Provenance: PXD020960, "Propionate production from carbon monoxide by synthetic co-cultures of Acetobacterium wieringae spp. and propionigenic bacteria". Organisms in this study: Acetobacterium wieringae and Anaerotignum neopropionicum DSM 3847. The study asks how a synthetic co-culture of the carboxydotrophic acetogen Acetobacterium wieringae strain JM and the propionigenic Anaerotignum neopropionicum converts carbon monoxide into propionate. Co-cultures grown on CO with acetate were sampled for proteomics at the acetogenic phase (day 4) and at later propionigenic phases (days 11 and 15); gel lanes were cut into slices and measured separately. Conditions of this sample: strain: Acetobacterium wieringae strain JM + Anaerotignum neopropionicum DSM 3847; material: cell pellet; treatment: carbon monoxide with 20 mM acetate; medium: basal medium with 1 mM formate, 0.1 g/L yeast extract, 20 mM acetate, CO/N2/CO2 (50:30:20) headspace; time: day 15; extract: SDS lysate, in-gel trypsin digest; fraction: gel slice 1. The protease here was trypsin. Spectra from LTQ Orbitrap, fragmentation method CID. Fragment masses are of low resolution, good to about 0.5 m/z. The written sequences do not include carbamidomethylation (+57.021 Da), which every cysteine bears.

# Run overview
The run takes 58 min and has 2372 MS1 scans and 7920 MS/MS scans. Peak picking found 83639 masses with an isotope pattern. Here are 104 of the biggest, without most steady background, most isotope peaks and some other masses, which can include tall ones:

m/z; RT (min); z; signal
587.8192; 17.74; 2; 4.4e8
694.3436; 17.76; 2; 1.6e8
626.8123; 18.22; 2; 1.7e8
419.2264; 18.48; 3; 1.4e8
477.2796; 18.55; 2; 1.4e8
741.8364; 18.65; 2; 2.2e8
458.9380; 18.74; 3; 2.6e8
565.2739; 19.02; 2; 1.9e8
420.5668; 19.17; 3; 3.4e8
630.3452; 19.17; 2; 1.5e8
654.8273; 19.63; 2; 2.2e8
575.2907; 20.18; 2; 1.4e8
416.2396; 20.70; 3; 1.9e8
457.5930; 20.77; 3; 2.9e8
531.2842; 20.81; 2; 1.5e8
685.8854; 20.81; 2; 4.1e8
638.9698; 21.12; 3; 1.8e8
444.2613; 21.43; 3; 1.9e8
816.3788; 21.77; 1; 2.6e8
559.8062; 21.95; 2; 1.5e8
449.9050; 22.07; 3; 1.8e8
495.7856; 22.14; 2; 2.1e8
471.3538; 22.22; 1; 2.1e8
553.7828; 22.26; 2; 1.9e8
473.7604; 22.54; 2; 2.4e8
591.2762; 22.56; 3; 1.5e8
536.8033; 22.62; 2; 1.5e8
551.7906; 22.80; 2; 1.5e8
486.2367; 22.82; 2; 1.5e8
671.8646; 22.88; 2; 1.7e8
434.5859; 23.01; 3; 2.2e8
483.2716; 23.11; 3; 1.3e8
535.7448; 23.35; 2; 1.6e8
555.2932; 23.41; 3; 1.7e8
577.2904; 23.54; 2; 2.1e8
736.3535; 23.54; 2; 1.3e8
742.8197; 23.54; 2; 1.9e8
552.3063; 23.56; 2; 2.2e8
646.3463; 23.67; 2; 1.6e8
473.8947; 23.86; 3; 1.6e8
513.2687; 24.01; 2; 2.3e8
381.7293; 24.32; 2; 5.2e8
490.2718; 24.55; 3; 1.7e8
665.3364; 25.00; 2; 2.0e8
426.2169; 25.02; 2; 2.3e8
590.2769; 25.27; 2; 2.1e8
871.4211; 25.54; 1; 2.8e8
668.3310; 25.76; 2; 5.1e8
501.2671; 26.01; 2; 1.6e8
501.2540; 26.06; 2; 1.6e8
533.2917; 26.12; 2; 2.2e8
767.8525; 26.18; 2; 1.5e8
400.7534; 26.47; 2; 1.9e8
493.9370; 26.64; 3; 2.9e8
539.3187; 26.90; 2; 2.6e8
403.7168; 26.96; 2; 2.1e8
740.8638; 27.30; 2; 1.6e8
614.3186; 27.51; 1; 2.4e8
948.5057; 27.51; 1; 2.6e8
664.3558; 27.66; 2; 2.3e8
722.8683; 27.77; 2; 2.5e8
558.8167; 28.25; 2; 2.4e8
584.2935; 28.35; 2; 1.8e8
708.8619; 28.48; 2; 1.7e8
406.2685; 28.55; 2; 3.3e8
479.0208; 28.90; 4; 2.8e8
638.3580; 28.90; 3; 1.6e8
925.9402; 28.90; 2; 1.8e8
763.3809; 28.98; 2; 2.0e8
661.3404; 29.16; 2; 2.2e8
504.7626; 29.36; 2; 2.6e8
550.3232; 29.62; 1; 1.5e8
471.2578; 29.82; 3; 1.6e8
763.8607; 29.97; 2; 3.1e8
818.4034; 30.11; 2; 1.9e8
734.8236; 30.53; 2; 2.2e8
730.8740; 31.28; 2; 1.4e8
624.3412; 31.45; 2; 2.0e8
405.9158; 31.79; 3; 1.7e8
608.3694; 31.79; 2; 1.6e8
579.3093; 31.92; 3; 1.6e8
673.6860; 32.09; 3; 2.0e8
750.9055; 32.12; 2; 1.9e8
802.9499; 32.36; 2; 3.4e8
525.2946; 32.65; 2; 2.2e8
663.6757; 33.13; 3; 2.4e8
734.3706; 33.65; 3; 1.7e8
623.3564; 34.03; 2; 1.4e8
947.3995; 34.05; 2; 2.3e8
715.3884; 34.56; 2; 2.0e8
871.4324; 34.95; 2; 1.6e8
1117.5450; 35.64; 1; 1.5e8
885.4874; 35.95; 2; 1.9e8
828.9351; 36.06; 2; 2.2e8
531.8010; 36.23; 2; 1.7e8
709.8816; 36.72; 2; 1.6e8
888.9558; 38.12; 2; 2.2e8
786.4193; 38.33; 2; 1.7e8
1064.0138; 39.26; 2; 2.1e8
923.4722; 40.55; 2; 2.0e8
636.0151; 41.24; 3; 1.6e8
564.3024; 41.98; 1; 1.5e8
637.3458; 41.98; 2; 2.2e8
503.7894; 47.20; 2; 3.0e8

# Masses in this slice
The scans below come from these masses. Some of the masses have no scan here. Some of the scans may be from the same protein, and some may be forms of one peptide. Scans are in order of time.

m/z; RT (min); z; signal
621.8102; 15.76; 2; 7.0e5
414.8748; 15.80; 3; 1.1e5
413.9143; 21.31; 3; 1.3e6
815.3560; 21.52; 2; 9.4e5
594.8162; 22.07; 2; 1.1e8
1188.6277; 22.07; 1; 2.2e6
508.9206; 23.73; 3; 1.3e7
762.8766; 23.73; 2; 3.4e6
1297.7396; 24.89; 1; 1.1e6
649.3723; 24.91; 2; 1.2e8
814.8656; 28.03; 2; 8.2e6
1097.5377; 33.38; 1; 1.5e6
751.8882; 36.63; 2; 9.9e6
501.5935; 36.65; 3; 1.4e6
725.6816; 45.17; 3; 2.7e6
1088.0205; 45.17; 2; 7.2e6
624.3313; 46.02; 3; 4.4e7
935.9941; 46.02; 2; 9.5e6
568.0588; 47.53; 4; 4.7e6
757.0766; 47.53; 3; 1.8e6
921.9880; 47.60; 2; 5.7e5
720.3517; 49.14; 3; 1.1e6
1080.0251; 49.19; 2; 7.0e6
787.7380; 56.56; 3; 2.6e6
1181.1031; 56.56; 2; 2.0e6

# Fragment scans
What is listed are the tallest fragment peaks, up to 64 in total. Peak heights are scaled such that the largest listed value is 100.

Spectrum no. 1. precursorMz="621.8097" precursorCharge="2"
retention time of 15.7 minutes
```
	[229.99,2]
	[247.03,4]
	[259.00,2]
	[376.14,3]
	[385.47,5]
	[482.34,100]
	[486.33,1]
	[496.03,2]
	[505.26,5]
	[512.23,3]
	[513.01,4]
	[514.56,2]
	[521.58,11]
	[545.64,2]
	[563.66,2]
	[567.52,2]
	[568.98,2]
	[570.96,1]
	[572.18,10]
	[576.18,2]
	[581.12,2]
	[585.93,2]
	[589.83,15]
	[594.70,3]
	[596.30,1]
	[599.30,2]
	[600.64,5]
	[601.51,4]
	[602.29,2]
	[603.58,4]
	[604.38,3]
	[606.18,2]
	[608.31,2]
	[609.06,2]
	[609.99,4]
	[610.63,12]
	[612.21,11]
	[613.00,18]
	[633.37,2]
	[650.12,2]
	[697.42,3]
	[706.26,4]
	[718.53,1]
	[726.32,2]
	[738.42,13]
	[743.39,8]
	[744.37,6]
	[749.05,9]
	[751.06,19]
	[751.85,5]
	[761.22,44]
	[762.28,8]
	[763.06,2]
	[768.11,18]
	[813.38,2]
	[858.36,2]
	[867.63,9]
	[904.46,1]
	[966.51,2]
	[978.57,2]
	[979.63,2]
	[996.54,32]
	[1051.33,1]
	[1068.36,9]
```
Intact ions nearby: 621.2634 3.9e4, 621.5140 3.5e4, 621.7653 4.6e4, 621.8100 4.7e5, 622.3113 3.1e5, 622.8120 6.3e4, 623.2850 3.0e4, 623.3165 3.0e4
Shortlist:
* VM[+15.9949]EEQQPPLR (confident, 99%)
Source protein: Phenylalanine--tRNA ligase alpha subunit (pheS, A0A1F2PGA1, Acetobacterium wieringae)
Assigned peaks:
m/z 247.03: b2
m/z 376.14: b3
m/z 385.47: y3
m/z 482.34: y4
m/z 505.26: b4
m/z 572.18: y9^2
m/z 610.63: y5
m/z 613.00: precursor-18^2
m/z 633.37: b5
m/z 738.42: y6
m/z 743.39: b6-18
m/z 761.22: b6
m/z 762.28: b6 iso1
m/z 858.36: b7
m/z 867.63: y7
m/z 996.54: y8
m/z 1068.36: b9

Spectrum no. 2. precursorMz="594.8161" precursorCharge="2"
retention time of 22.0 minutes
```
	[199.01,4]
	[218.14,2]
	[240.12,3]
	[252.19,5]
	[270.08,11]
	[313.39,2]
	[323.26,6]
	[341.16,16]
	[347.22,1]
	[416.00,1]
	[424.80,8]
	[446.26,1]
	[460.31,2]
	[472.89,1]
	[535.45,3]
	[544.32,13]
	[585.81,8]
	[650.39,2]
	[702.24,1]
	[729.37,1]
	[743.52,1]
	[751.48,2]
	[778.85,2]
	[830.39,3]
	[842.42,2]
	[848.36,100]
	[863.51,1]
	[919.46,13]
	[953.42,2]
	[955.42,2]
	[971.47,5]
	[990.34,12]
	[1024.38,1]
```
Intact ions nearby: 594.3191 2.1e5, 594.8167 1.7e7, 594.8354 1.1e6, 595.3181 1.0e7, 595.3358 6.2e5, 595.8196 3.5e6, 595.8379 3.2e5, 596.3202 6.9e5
Shortlist:
* TPAAPTGFVEAK (confident, 99%)
Source protein: 2,3-diketo-L-gulonate-binding periplasmic protein YiaO (yiaO_1, A0A136WHI4, Anaerotignum neopropionicum)
Assigned peaks:
m/z 199.01: b2
m/z 218.14: y2
m/z 252.19: b3-18
m/z 270.08: b3
m/z 323.26: b4-18
m/z 341.16: b4
m/z 347.22: y3
m/z 424.80: y8^2
m/z 446.26: y4
m/z 535.45: y11-18^2
m/z 544.32: y11^2
m/z 585.81: precursor-18^2
m/z 830.39: y8-18
m/z 842.42: b9
m/z 848.36: y8
m/z 919.46: y9
m/z 953.42: b10-18
m/z 971.47: b10
m/z 990.34: y10

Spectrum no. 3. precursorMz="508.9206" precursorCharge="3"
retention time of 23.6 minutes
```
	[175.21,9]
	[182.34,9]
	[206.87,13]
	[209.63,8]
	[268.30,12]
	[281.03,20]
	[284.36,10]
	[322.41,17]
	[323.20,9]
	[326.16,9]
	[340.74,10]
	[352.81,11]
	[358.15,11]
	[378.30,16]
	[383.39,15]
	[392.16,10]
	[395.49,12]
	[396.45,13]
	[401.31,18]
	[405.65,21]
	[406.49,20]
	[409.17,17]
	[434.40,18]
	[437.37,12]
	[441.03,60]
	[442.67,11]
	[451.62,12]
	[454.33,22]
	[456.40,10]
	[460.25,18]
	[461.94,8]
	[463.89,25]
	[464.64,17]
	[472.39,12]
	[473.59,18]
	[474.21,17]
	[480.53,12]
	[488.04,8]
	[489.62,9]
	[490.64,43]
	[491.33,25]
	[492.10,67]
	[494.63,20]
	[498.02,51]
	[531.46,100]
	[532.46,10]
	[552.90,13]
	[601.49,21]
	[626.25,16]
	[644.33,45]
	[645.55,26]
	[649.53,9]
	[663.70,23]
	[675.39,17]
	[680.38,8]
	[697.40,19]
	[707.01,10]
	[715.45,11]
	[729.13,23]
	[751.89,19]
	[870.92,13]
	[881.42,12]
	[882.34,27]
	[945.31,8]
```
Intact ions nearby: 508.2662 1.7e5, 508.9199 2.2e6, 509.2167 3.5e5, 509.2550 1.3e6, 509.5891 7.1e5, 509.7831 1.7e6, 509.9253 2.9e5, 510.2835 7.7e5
Shortlist:
* CSKYEAAALENIR (fairly confident, 85%)
Source protein: 2,3-diketo-L-gulonate-binding periplasmic protein YiaO (yiaO_1, A0A136WHI4, Anaerotignum neopropionicum)
Assigned peaks:
m/z 175.21: y1
m/z 358.15: b3-18 or y6^2
m/z 405.65: b7^2
m/z 441.03: b8^2
m/z 498.02: b9^2
m/z 531.46: y4
m/z 532.46: y4 iso1
m/z 644.33: y5
m/z 715.45: y6
m/z 881.42: b8

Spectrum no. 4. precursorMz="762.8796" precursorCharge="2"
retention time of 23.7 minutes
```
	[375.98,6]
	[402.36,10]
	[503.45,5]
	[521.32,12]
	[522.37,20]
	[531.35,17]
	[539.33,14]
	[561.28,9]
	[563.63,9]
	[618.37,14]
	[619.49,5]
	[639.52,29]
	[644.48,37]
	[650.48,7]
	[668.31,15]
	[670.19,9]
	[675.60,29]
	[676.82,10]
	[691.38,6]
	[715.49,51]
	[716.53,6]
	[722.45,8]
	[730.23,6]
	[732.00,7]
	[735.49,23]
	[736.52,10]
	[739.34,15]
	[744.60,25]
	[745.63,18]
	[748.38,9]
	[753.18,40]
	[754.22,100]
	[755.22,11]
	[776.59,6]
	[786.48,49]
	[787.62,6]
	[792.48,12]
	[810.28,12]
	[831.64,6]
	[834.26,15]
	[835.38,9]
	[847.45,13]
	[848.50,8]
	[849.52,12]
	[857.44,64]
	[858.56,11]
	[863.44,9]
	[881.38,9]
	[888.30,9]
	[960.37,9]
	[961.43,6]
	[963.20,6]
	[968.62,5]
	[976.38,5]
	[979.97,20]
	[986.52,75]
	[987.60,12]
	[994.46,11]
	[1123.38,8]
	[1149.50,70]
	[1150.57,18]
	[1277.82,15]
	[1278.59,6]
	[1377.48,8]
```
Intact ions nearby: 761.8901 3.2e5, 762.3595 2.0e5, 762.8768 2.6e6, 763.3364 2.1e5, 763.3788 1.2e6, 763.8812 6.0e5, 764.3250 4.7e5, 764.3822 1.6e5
The same neutral mass as scan 3, in a different charge state and at about the same time. The peaks in common include that scan's b8, y4, y5 and y6.
Shortlist:
* CSKYEAAALENIR (confident, 99%)
Source protein: 2,3-diketo-L-gulonate-binding periplasmic protein YiaO (yiaO_1, A0A136WHI4, Anaerotignum neopropionicum)
Assigned peaks:
m/z 402.36: y3
m/z 521.32: b4-18
m/z 522.37: b4-17
m/z 531.35: y4
m/z 539.33: b4
m/z 639.52: y11^2
m/z 644.48: y5
m/z 650.48: b5-18
m/z 668.31: b5
m/z 715.49: y6
m/z 716.53: y6 iso1
m/z 739.34: b6
m/z 754.22: precursor-18^2
m/z 786.48: y7
m/z 787.62: y7 iso1
m/z 810.28: b7
m/z 857.44: y8
m/z 858.56: y8 iso1
m/z 863.44: b8-18
m/z 881.38: b8
m/z 968.62: y9-18
m/z 976.38: b9-18
m/z 986.52: y9
m/z 987.60: y9 iso1
m/z 994.46: b9
m/z 1149.50: y10
m/z 1150.57: y10 iso1
m/z 1277.82: y11

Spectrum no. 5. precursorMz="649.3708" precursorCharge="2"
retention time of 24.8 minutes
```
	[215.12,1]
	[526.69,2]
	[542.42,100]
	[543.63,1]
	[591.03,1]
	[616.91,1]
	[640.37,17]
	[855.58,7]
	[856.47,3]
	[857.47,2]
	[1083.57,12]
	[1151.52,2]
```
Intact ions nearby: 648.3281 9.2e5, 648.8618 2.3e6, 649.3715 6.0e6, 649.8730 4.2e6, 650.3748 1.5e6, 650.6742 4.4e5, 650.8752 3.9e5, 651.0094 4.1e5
Shortlist:
* LTPEQQEIVLK (fairly confident, 90%)
Source protein: 2,3-diketo-L-gulonate-binding periplasmic protein YiaO (yiaO_1, A0A136WHI4, Anaerotignum neopropionicum)
Assigned peaks:
m/z 215.12: b2
m/z 542.42: y9^2
m/z 640.37: precursor-18^2
m/z 1083.57: y9
m/z 1151.52: b10

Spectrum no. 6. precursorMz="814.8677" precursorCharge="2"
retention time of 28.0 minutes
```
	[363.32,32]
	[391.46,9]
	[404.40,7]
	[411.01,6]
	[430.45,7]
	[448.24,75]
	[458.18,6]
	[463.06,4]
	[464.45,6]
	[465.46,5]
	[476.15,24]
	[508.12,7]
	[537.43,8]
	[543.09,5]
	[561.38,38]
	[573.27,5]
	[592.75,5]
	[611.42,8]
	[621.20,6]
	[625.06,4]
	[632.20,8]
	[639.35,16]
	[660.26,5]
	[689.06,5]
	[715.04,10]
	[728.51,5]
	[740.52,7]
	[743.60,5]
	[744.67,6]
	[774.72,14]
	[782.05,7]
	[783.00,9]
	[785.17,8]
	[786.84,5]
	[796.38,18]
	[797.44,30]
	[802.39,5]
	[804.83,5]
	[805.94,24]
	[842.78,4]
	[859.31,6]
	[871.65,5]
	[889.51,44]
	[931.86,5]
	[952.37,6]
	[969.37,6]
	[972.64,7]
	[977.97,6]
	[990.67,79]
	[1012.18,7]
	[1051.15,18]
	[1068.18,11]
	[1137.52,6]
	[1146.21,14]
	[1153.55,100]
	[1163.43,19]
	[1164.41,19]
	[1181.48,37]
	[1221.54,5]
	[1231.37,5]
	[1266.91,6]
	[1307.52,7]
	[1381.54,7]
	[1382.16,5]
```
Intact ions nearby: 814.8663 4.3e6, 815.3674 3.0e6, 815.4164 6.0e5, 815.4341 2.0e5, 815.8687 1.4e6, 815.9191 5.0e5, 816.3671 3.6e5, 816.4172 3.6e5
Shortlist:
* SCDIYTDNVLGSER (confident, 99%)
Source protein: 2,3-diketo-L-gulonate-binding periplasmic protein YiaO (yiaO_1, A0A136WHI4, Anaerotignum neopropionicum)
Assigned peaks:
m/z 363.32: b3
m/z 391.46: y3
m/z 448.24: y4
m/z 458.18: b4-18
m/z 476.15: b4
m/z 561.38: y5
m/z 611.42: a5
m/z 621.20: b5-18
m/z 639.35: b5
m/z 660.26: y6
m/z 740.52: b6
m/z 774.72: y7
m/z 805.94: precursor-18^2
m/z 889.51: y8
m/z 952.37: b8-17
m/z 969.37: b8
m/z 972.64: y9-18
m/z 990.67: y9
m/z 1153.55: y10
m/z 1163.43: b10-18
m/z 1164.41: b10-17
m/z 1181.48: b10
m/z 1221.54: b11-17
m/z 1307.52: b12-18

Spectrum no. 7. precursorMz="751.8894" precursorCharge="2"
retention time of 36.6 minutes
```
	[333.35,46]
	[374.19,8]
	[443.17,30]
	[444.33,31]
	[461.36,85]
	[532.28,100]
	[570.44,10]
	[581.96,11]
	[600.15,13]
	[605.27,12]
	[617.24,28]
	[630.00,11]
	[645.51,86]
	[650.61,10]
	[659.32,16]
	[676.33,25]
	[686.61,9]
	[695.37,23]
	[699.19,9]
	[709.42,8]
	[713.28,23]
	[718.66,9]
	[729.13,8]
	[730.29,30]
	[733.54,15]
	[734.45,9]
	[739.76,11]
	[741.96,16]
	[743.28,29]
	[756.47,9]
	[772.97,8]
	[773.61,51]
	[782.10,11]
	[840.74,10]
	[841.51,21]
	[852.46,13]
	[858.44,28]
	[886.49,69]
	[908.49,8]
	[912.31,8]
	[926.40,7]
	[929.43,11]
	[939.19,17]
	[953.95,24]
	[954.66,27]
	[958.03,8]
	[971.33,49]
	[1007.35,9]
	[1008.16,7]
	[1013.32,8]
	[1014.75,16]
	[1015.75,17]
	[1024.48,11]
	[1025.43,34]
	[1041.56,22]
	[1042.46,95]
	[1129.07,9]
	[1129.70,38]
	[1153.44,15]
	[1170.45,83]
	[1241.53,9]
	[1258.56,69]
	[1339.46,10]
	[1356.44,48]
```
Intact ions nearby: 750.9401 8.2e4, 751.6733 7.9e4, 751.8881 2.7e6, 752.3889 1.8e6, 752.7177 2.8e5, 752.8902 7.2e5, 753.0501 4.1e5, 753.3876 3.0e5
Shortlist:
* IMENELQLAQWK (confident, 99%)
Source protein: 2,3-diketo-L-gulonate-binding periplasmic protein YiaO (yiaO_1, A0A136WHI4, Anaerotignum neopropionicum)
Assigned peaks:
m/z 333.35: y2
m/z 374.19: b3
m/z 443.17: y3-18
m/z 461.36: y3
m/z 532.28: y4
m/z 600.15: b5-17
m/z 617.24: b5
m/z 630.00: y10^2
m/z 645.51: y5
m/z 695.37: y11^2
m/z 713.28: b6-17
m/z 730.29: b6
m/z 756.47: y6-17
m/z 773.61: y6
m/z 858.44: b7
m/z 886.49: y7
m/z 971.33: b8
m/z 1015.75: y8
m/z 1024.48: b9-18
m/z 1042.46: b9
m/z 1129.70: y9
m/z 1153.44: b10-17
m/z 1170.45: b10
m/z 1241.53: y10-17
m/z 1258.56: y10
m/z 1356.44: b11

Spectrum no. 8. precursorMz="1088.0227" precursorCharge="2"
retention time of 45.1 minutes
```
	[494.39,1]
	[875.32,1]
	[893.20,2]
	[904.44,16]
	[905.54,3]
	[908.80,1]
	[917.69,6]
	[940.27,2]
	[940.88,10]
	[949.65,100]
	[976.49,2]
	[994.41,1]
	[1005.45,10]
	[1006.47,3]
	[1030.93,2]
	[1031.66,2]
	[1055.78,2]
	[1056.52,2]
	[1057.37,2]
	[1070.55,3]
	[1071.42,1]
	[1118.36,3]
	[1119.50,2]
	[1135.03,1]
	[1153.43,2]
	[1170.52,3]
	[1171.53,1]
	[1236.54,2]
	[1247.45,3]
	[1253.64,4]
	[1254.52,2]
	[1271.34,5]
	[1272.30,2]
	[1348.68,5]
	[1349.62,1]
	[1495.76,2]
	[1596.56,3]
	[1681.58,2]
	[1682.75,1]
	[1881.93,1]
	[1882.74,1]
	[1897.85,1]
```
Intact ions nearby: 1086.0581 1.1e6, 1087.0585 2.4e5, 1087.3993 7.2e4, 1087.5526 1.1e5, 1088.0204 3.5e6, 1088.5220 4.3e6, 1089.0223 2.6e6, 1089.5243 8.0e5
Shortlist:
* NYPGM[+15.9949]TFTELTPEAIAEFK (confident, 98%)
Source protein: 2,3-diketo-L-gulonate-binding periplasmic protein YiaO (yiaO_1, A0A136WHI4, Anaerotignum neopropionicum)
Assigned peaks:
m/z 904.44: y8
m/z 905.54: y8 iso1
m/z 940.88: y17-18^2 or y17-17^2
m/z 949.65: y17^2
m/z 1005.45: y9
m/z 1006.47: y9 iso1
m/z 1030.93: y18^2
m/z 1118.36: y10
m/z 1119.50: y10 iso1
m/z 1153.43: b10-17
m/z 1170.52: b10
m/z 1171.53: b10 iso1
m/z 1247.45: y11
m/z 1253.64: b11-18
m/z 1271.34: b11
m/z 1272.30: b11 iso1
m/z 1348.68: y12
m/z 1349.62: y12 iso1
m/z 1495.76: y13
m/z 1596.56: y14

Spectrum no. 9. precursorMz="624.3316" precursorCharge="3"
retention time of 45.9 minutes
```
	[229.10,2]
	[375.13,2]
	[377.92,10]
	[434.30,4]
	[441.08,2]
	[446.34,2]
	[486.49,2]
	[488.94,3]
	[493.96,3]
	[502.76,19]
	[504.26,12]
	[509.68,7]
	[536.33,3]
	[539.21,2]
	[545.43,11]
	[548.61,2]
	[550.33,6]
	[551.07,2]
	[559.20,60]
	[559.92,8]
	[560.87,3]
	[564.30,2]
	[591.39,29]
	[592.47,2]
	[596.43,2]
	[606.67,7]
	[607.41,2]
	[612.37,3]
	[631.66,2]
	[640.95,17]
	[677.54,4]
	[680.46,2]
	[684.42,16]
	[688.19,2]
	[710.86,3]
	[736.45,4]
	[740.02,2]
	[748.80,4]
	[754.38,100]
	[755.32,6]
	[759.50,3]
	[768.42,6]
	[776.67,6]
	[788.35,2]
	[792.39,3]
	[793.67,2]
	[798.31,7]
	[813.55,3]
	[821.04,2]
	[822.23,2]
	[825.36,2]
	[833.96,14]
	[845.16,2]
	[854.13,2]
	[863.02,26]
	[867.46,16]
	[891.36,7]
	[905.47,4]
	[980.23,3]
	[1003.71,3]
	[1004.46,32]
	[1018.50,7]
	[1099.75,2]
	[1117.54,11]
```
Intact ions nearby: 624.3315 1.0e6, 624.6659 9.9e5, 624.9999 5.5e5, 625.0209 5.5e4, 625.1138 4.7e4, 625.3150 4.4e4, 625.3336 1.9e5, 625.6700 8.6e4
Shortlist:
* VTHPEIVDLLYSEVEK (confident, 99%)
Source protein: 2,3-diketo-L-gulonate-binding periplasmic protein YiaO (yiaO_1, A0A136WHI4, Anaerotignum neopropionicum)
Assigned peaks:
m/z 377.92: y6^2
m/z 446.34: b8^2
m/z 502.76: b9^2
m/z 504.26: y4
m/z 559.20: b10^2
m/z 564.30: b5
m/z 591.39: y5
m/z 592.47: y5 iso1
m/z 640.95: b11^2
m/z 677.54: b6
m/z 684.42: b12^2
m/z 736.45: y6-18
m/z 754.38: y6
m/z 755.32: y6 iso1
m/z 863.02: b15^2
m/z 867.46: y7
m/z 891.36: b8
m/z 1004.46: b9
m/z 1117.54: b10

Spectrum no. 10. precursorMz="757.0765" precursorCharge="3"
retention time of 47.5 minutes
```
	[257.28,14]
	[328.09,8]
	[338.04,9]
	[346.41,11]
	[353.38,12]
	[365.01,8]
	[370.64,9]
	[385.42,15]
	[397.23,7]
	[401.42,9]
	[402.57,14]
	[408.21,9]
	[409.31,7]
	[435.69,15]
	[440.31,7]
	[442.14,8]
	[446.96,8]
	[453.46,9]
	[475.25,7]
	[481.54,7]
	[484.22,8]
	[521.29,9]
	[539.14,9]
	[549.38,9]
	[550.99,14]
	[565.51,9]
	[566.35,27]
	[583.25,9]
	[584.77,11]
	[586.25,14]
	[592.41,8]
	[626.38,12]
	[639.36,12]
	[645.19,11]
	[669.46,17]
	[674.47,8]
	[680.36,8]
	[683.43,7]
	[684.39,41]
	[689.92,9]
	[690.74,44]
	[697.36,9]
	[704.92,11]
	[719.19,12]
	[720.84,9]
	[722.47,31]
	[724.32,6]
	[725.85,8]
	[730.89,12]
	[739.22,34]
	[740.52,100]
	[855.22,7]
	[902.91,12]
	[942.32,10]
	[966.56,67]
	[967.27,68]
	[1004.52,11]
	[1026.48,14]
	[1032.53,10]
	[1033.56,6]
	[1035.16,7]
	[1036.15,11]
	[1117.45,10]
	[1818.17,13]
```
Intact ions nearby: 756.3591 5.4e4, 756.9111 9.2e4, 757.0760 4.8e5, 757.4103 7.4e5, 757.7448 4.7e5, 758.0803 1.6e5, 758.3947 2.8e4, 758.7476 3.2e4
Relative to scan 9, this peptide measures about 398.23 Da heavier. Recurring here: that scan's b9, b10 and b12^2.
Shortlist:
* VTHPEIVDLLYSEVEKAQAK (confident, 99%)
Source protein: 2,3-diketo-L-gulonate-binding periplasmic protein YiaO (yiaO_1, A0A136WHI4, Anaerotignum neopropionicum)
Assigned peaks:
m/z 328.09: y3-18
m/z 338.04: b3 or y6^2
m/z 346.41: y3
m/z 674.47: y6
m/z 684.39: b12^2
m/z 689.92: y12^2
m/z 690.74: y18^3
m/z 724.32: y19^3
m/z 966.56: y17^2
m/z 1004.52: b9
m/z 1035.16: y18^2
m/z 1117.45: b10

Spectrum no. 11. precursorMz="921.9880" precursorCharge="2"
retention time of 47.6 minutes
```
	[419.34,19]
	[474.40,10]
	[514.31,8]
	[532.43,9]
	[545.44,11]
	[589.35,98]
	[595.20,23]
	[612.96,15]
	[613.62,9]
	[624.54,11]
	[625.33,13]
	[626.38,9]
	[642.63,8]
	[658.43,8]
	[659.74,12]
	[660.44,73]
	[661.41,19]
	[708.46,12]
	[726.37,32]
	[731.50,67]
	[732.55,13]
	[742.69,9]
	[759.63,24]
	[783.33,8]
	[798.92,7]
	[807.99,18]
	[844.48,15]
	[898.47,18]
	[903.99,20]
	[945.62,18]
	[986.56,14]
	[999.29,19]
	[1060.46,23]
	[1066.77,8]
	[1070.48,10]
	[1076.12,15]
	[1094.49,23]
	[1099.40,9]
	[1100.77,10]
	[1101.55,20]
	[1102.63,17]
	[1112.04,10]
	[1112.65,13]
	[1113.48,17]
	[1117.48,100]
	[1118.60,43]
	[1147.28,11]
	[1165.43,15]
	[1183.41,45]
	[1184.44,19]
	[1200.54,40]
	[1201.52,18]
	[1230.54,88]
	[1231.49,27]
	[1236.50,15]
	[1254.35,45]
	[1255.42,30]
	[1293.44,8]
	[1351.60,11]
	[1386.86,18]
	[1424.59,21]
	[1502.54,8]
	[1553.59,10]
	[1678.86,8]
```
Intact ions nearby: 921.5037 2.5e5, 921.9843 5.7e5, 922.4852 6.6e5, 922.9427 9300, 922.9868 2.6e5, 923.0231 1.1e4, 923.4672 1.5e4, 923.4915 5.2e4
Shortlist:
* EVLDGVLGDTLAAGLEDR (fairly confident, 90%)
Source protein: 2,3-diketo-L-gulonate-binding periplasmic protein YiaO (yiaO_1, A0A136WHI4, Anaerotignum neopropionicum)
Assigned peaks:
m/z 419.34: y3
m/z 514.31: b5 or y4-18
m/z 532.43: y4
m/z 589.35: y5
m/z 595.20: b6-18
m/z 660.44: y6
m/z 661.41: y6 iso1
m/z 708.46: b7-18
m/z 726.37: b7
m/z 731.50: y7
m/z 732.55: y7 iso1
m/z 783.33: b8
m/z 798.92: y16-18^2
m/z 807.99: y16^2
m/z 844.48: y8
m/z 898.47: b9
m/z 945.62: y9
m/z 999.29: b10
m/z 1060.46: y10
m/z 1094.49: b11-18
m/z 1099.40: y11-18
m/z 1112.65: b11
m/z 1117.48: y11
m/z 1118.60: y11 iso1
m/z 1165.43: b12-18
m/z 1183.41: b12
m/z 1184.44: b12 iso1
m/z 1230.54: y12
m/z 1231.49: y12 iso1
m/z 1236.50: b13-18
m/z 1254.35: b13
m/z 1255.42: b13 iso1
m/z 1293.44: b14-18
m/z 1386.86: y14
m/z 1424.59: b15
m/z 1553.59: b16

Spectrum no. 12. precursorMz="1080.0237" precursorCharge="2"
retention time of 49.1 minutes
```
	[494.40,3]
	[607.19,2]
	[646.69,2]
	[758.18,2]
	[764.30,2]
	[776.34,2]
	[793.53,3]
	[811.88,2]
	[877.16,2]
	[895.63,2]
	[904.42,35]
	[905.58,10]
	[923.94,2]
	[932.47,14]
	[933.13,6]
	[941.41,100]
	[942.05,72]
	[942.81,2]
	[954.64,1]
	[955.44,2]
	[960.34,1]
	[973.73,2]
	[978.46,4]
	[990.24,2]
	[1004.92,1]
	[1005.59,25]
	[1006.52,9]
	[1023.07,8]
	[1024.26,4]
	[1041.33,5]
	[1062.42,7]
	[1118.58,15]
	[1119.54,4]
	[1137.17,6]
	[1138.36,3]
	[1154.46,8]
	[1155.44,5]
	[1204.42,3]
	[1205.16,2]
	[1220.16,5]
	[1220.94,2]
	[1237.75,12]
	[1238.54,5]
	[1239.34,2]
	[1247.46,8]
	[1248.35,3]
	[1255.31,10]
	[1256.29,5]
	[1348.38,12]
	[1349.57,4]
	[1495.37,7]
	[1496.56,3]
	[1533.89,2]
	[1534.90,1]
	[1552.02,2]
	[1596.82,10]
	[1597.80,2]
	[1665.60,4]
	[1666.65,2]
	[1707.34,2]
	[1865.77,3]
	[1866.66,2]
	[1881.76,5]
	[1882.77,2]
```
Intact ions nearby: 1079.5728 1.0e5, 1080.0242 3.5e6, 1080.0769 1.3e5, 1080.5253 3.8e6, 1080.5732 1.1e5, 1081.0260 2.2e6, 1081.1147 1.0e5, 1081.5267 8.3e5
Against scan 8, the neutral mass is about 16.00 Da lighter. Shared peaks include scan 8's y8, y9, y10, y11, y12 and y14. Moved by the same mass, divided by the ion's charge: that scan's b10 to 1154.46, b11 to 1255.31, y17^2 to 941.41, y18^2 to 1023.07.
Shortlist:
* NYPGMTFTELTPEAIAEFK (confident, 99%)
Source protein: 2,3-diketo-L-gulonate-binding periplasmic protein YiaO (yiaO_1, A0A136WHI4, Anaerotignum neopropionicum)
Assigned peaks:
m/z 904.42: y8
m/z 905.58: y8 iso1
m/z 932.47: y17-18^2
m/z 941.41: y17^2
m/z 1005.59: y9
m/z 1006.52: y9 iso1
m/z 1023.07: y18^2
m/z 1041.33: b9
m/z 1118.58: y10
m/z 1119.54: y10 iso1
m/z 1154.46: b10
m/z 1155.44: b10 iso1
m/z 1247.46: y11
m/z 1248.35: y11 iso1
m/z 1255.31: b11
m/z 1256.29: b11 iso1
m/z 1348.38: y12
m/z 1349.57: y12 iso1
m/z 1596.82: y14
m/z 1597.80: y14 iso1
m/z 1665.60: b15
m/z 1666.65: b15 iso1
m/z 1865.77: b17
m/z 1866.66: b17 iso1
m/z 1881.76: y17
m/z 1882.77: y17 iso1

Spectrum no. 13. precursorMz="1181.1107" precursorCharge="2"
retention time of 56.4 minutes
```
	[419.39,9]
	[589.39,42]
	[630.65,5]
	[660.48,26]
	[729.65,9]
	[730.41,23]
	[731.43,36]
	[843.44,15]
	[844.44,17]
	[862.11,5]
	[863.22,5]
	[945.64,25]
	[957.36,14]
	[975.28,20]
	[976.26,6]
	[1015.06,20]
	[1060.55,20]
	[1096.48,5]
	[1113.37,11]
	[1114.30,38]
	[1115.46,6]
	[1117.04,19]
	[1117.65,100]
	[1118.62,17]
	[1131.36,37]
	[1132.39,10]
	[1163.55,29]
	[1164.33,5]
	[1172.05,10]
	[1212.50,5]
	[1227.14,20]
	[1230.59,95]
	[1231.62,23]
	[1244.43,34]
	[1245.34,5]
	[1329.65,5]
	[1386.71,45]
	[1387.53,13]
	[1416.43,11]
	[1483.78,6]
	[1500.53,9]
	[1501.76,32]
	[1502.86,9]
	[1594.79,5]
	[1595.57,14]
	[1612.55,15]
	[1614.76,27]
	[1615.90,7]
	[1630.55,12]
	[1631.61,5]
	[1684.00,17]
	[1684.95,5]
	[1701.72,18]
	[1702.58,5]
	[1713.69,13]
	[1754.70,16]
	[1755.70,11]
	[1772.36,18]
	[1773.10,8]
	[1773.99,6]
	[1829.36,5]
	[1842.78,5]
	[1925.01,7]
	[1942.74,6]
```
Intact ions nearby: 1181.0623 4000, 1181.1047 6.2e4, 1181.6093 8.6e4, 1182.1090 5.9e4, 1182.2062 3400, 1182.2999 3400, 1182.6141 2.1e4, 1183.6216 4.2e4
Against scan 11, the neutral mass is about 518.25 Da heavier. Recurring here: that scan's y6, y7, y8, y9, y10, y11, y12 and y14. Moved by the same mass: that scan's b7 to 1244.43 (b11 here), b12 to 1701.72 (b16 here).
Shortlist:
* QQVYEVLDGVLGDTLAAGLEDR (fairly confident, 90%)
Source protein: 2,3-diketo-L-gulonate-binding periplasmic protein YiaO (yiaO_1, A0A136WHI4, Anaerotignum neopropionicum)
Assigned peaks:
m/z 419.39: y3
m/z 589.39: y5
m/z 660.48: y6
m/z 730.41: b6-17
m/z 731.43: y7
m/z 843.44: b7-17
m/z 844.44: y8
m/z 945.64: y9
m/z 957.36: b8-18
m/z 975.28: b8
m/z 976.26: b8 iso1
m/z 1060.55: y10
m/z 1113.37: b10-18
m/z 1117.04: y21^2
m/z 1117.65: y11
m/z 1118.62: y11 iso1
m/z 1131.36: b10
m/z 1132.39: b10 iso1
m/z 1172.05: precursor-18^2
m/z 1212.50: y12-18
m/z 1230.59: y12
m/z 1231.62: y12 iso1
m/z 1244.43: b11
m/z 1245.34: b11 iso1
m/z 1329.65: y13
m/z 1386.71: y14
m/z 1387.53: y14 iso1
m/z 1483.78: y15-18
m/z 1501.76: y15
m/z 1502.86: y15 iso1
m/z 1614.76: y16
m/z 1615.90: y16 iso1
m/z 1684.00: b16-18
m/z 1701.72: b16
m/z 1702.58: b16 iso1
m/z 1713.69: y17
m/z 1754.70: b17-18
m/z 1755.70: b17-18 iso1
m/z 1773.10: b17
m/z 1773.99: b17 iso1
m/z 1842.78: y18
m/z 1925.01: b19-18

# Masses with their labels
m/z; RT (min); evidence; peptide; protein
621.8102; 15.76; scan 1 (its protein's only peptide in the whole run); VM[+15.9949]EEQQPPLR; pheS (rests on one peptide)
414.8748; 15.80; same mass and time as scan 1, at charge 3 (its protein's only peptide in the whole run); VM[+15.9949]EEQQPPLR; pheS (rests on one peptide)
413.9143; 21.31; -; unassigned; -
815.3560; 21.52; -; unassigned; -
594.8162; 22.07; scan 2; TPAAPTGFVEAK; 2,3-diketo-L-gulonate-binding periplasmic protein YiaO (A0A136WHI4)
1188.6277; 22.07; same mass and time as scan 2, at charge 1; TPAAPTGFVEAK; 2,3-diketo-L-gulonate-binding periplasmic protein YiaO (A0A136WHI4)
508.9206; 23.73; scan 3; CSKYEAAALENIR; 2,3-diketo-L-gulonate-binding periplasmic protein YiaO (A0A136WHI4)
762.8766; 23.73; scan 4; CSKYEAAALENIR; 2,3-diketo-L-gulonate-binding periplasmic protein YiaO (A0A136WHI4)
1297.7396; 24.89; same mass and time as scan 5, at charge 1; LTPEQQEIVLK; 2,3-diketo-L-gulonate-binding periplasmic protein YiaO (A0A136WHI4)
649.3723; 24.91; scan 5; LTPEQQEIVLK; 2,3-diketo-L-gulonate-binding periplasmic protein YiaO (A0A136WHI4)
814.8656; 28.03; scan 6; SCDIYTDNVLGSER; 2,3-diketo-L-gulonate-binding periplasmic protein YiaO (A0A136WHI4)
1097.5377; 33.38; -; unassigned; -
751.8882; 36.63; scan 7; IMENELQLAQWK; 2,3-diketo-L-gulonate-binding periplasmic protein YiaO (A0A136WHI4)
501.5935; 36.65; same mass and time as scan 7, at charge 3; IMENELQLAQWK; 2,3-diketo-L-gulonate-binding periplasmic protein YiaO (A0A136WHI4)
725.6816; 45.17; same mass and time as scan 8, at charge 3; NYPGM[+15.9949]TFTELTPEAIAEFK; 2,3-diketo-L-gulonate-binding periplasmic protein YiaO (A0A136WHI4)
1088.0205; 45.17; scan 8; NYPGM[+15.9949]TFTELTPEAIAEFK; 2,3-diketo-L-gulonate-binding periplasmic protein YiaO (A0A136WHI4)
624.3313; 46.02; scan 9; VTHPEIVDLLYSEVEK; 2,3-diketo-L-gulonate-binding periplasmic protein YiaO (A0A136WHI4)
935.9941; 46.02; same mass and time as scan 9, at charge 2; VTHPEIVDLLYSEVEK; 2,3-diketo-L-gulonate-binding periplasmic protein YiaO (A0A136WHI4)
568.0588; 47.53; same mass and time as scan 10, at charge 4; VTHPEIVDLLYSEVEKAQAK; 2,3-diketo-L-gulonate-binding periplasmic protein YiaO (A0A136WHI4)
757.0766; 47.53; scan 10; VTHPEIVDLLYSEVEKAQAK; 2,3-diketo-L-gulonate-binding periplasmic protein YiaO (A0A136WHI4)
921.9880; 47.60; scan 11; EVLDGVLGDTLAAGLEDR; 2,3-diketo-L-gulonate-binding periplasmic protein YiaO (A0A136WHI4)
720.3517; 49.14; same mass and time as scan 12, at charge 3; NYPGMTFTELTPEAIAEFK; 2,3-diketo-L-gulonate-binding periplasmic protein YiaO (A0A136WHI4)
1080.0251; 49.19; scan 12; NYPGMTFTELTPEAIAEFK; 2,3-diketo-L-gulonate-binding periplasmic protein YiaO (A0A136WHI4)
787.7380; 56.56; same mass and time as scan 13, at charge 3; QQVYEVLDGVLGDTLAAGLEDR; 2,3-diketo-L-gulonate-binding periplasmic protein YiaO (A0A136WHI4)
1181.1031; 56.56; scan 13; QQVYEVLDGVLGDTLAAGLEDR; 2,3-diketo-L-gulonate-binding periplasmic protein YiaO (A0A136WHI4)

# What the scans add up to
- Scans 2, 3, 4, 5, 6, 7, 8, 9, 10, 11, 12 and 13: 10 peptides of 2,3-diketo-L-gulonate-binding periplasmic protein YiaO (yiaO_1, A0A136WHI4, Anaerotignum neopropionicum). These scans cover residues 35-46, 95-108, 149-170, 205-216, 283-293, 306-337 and 351-370 of its 378 residues.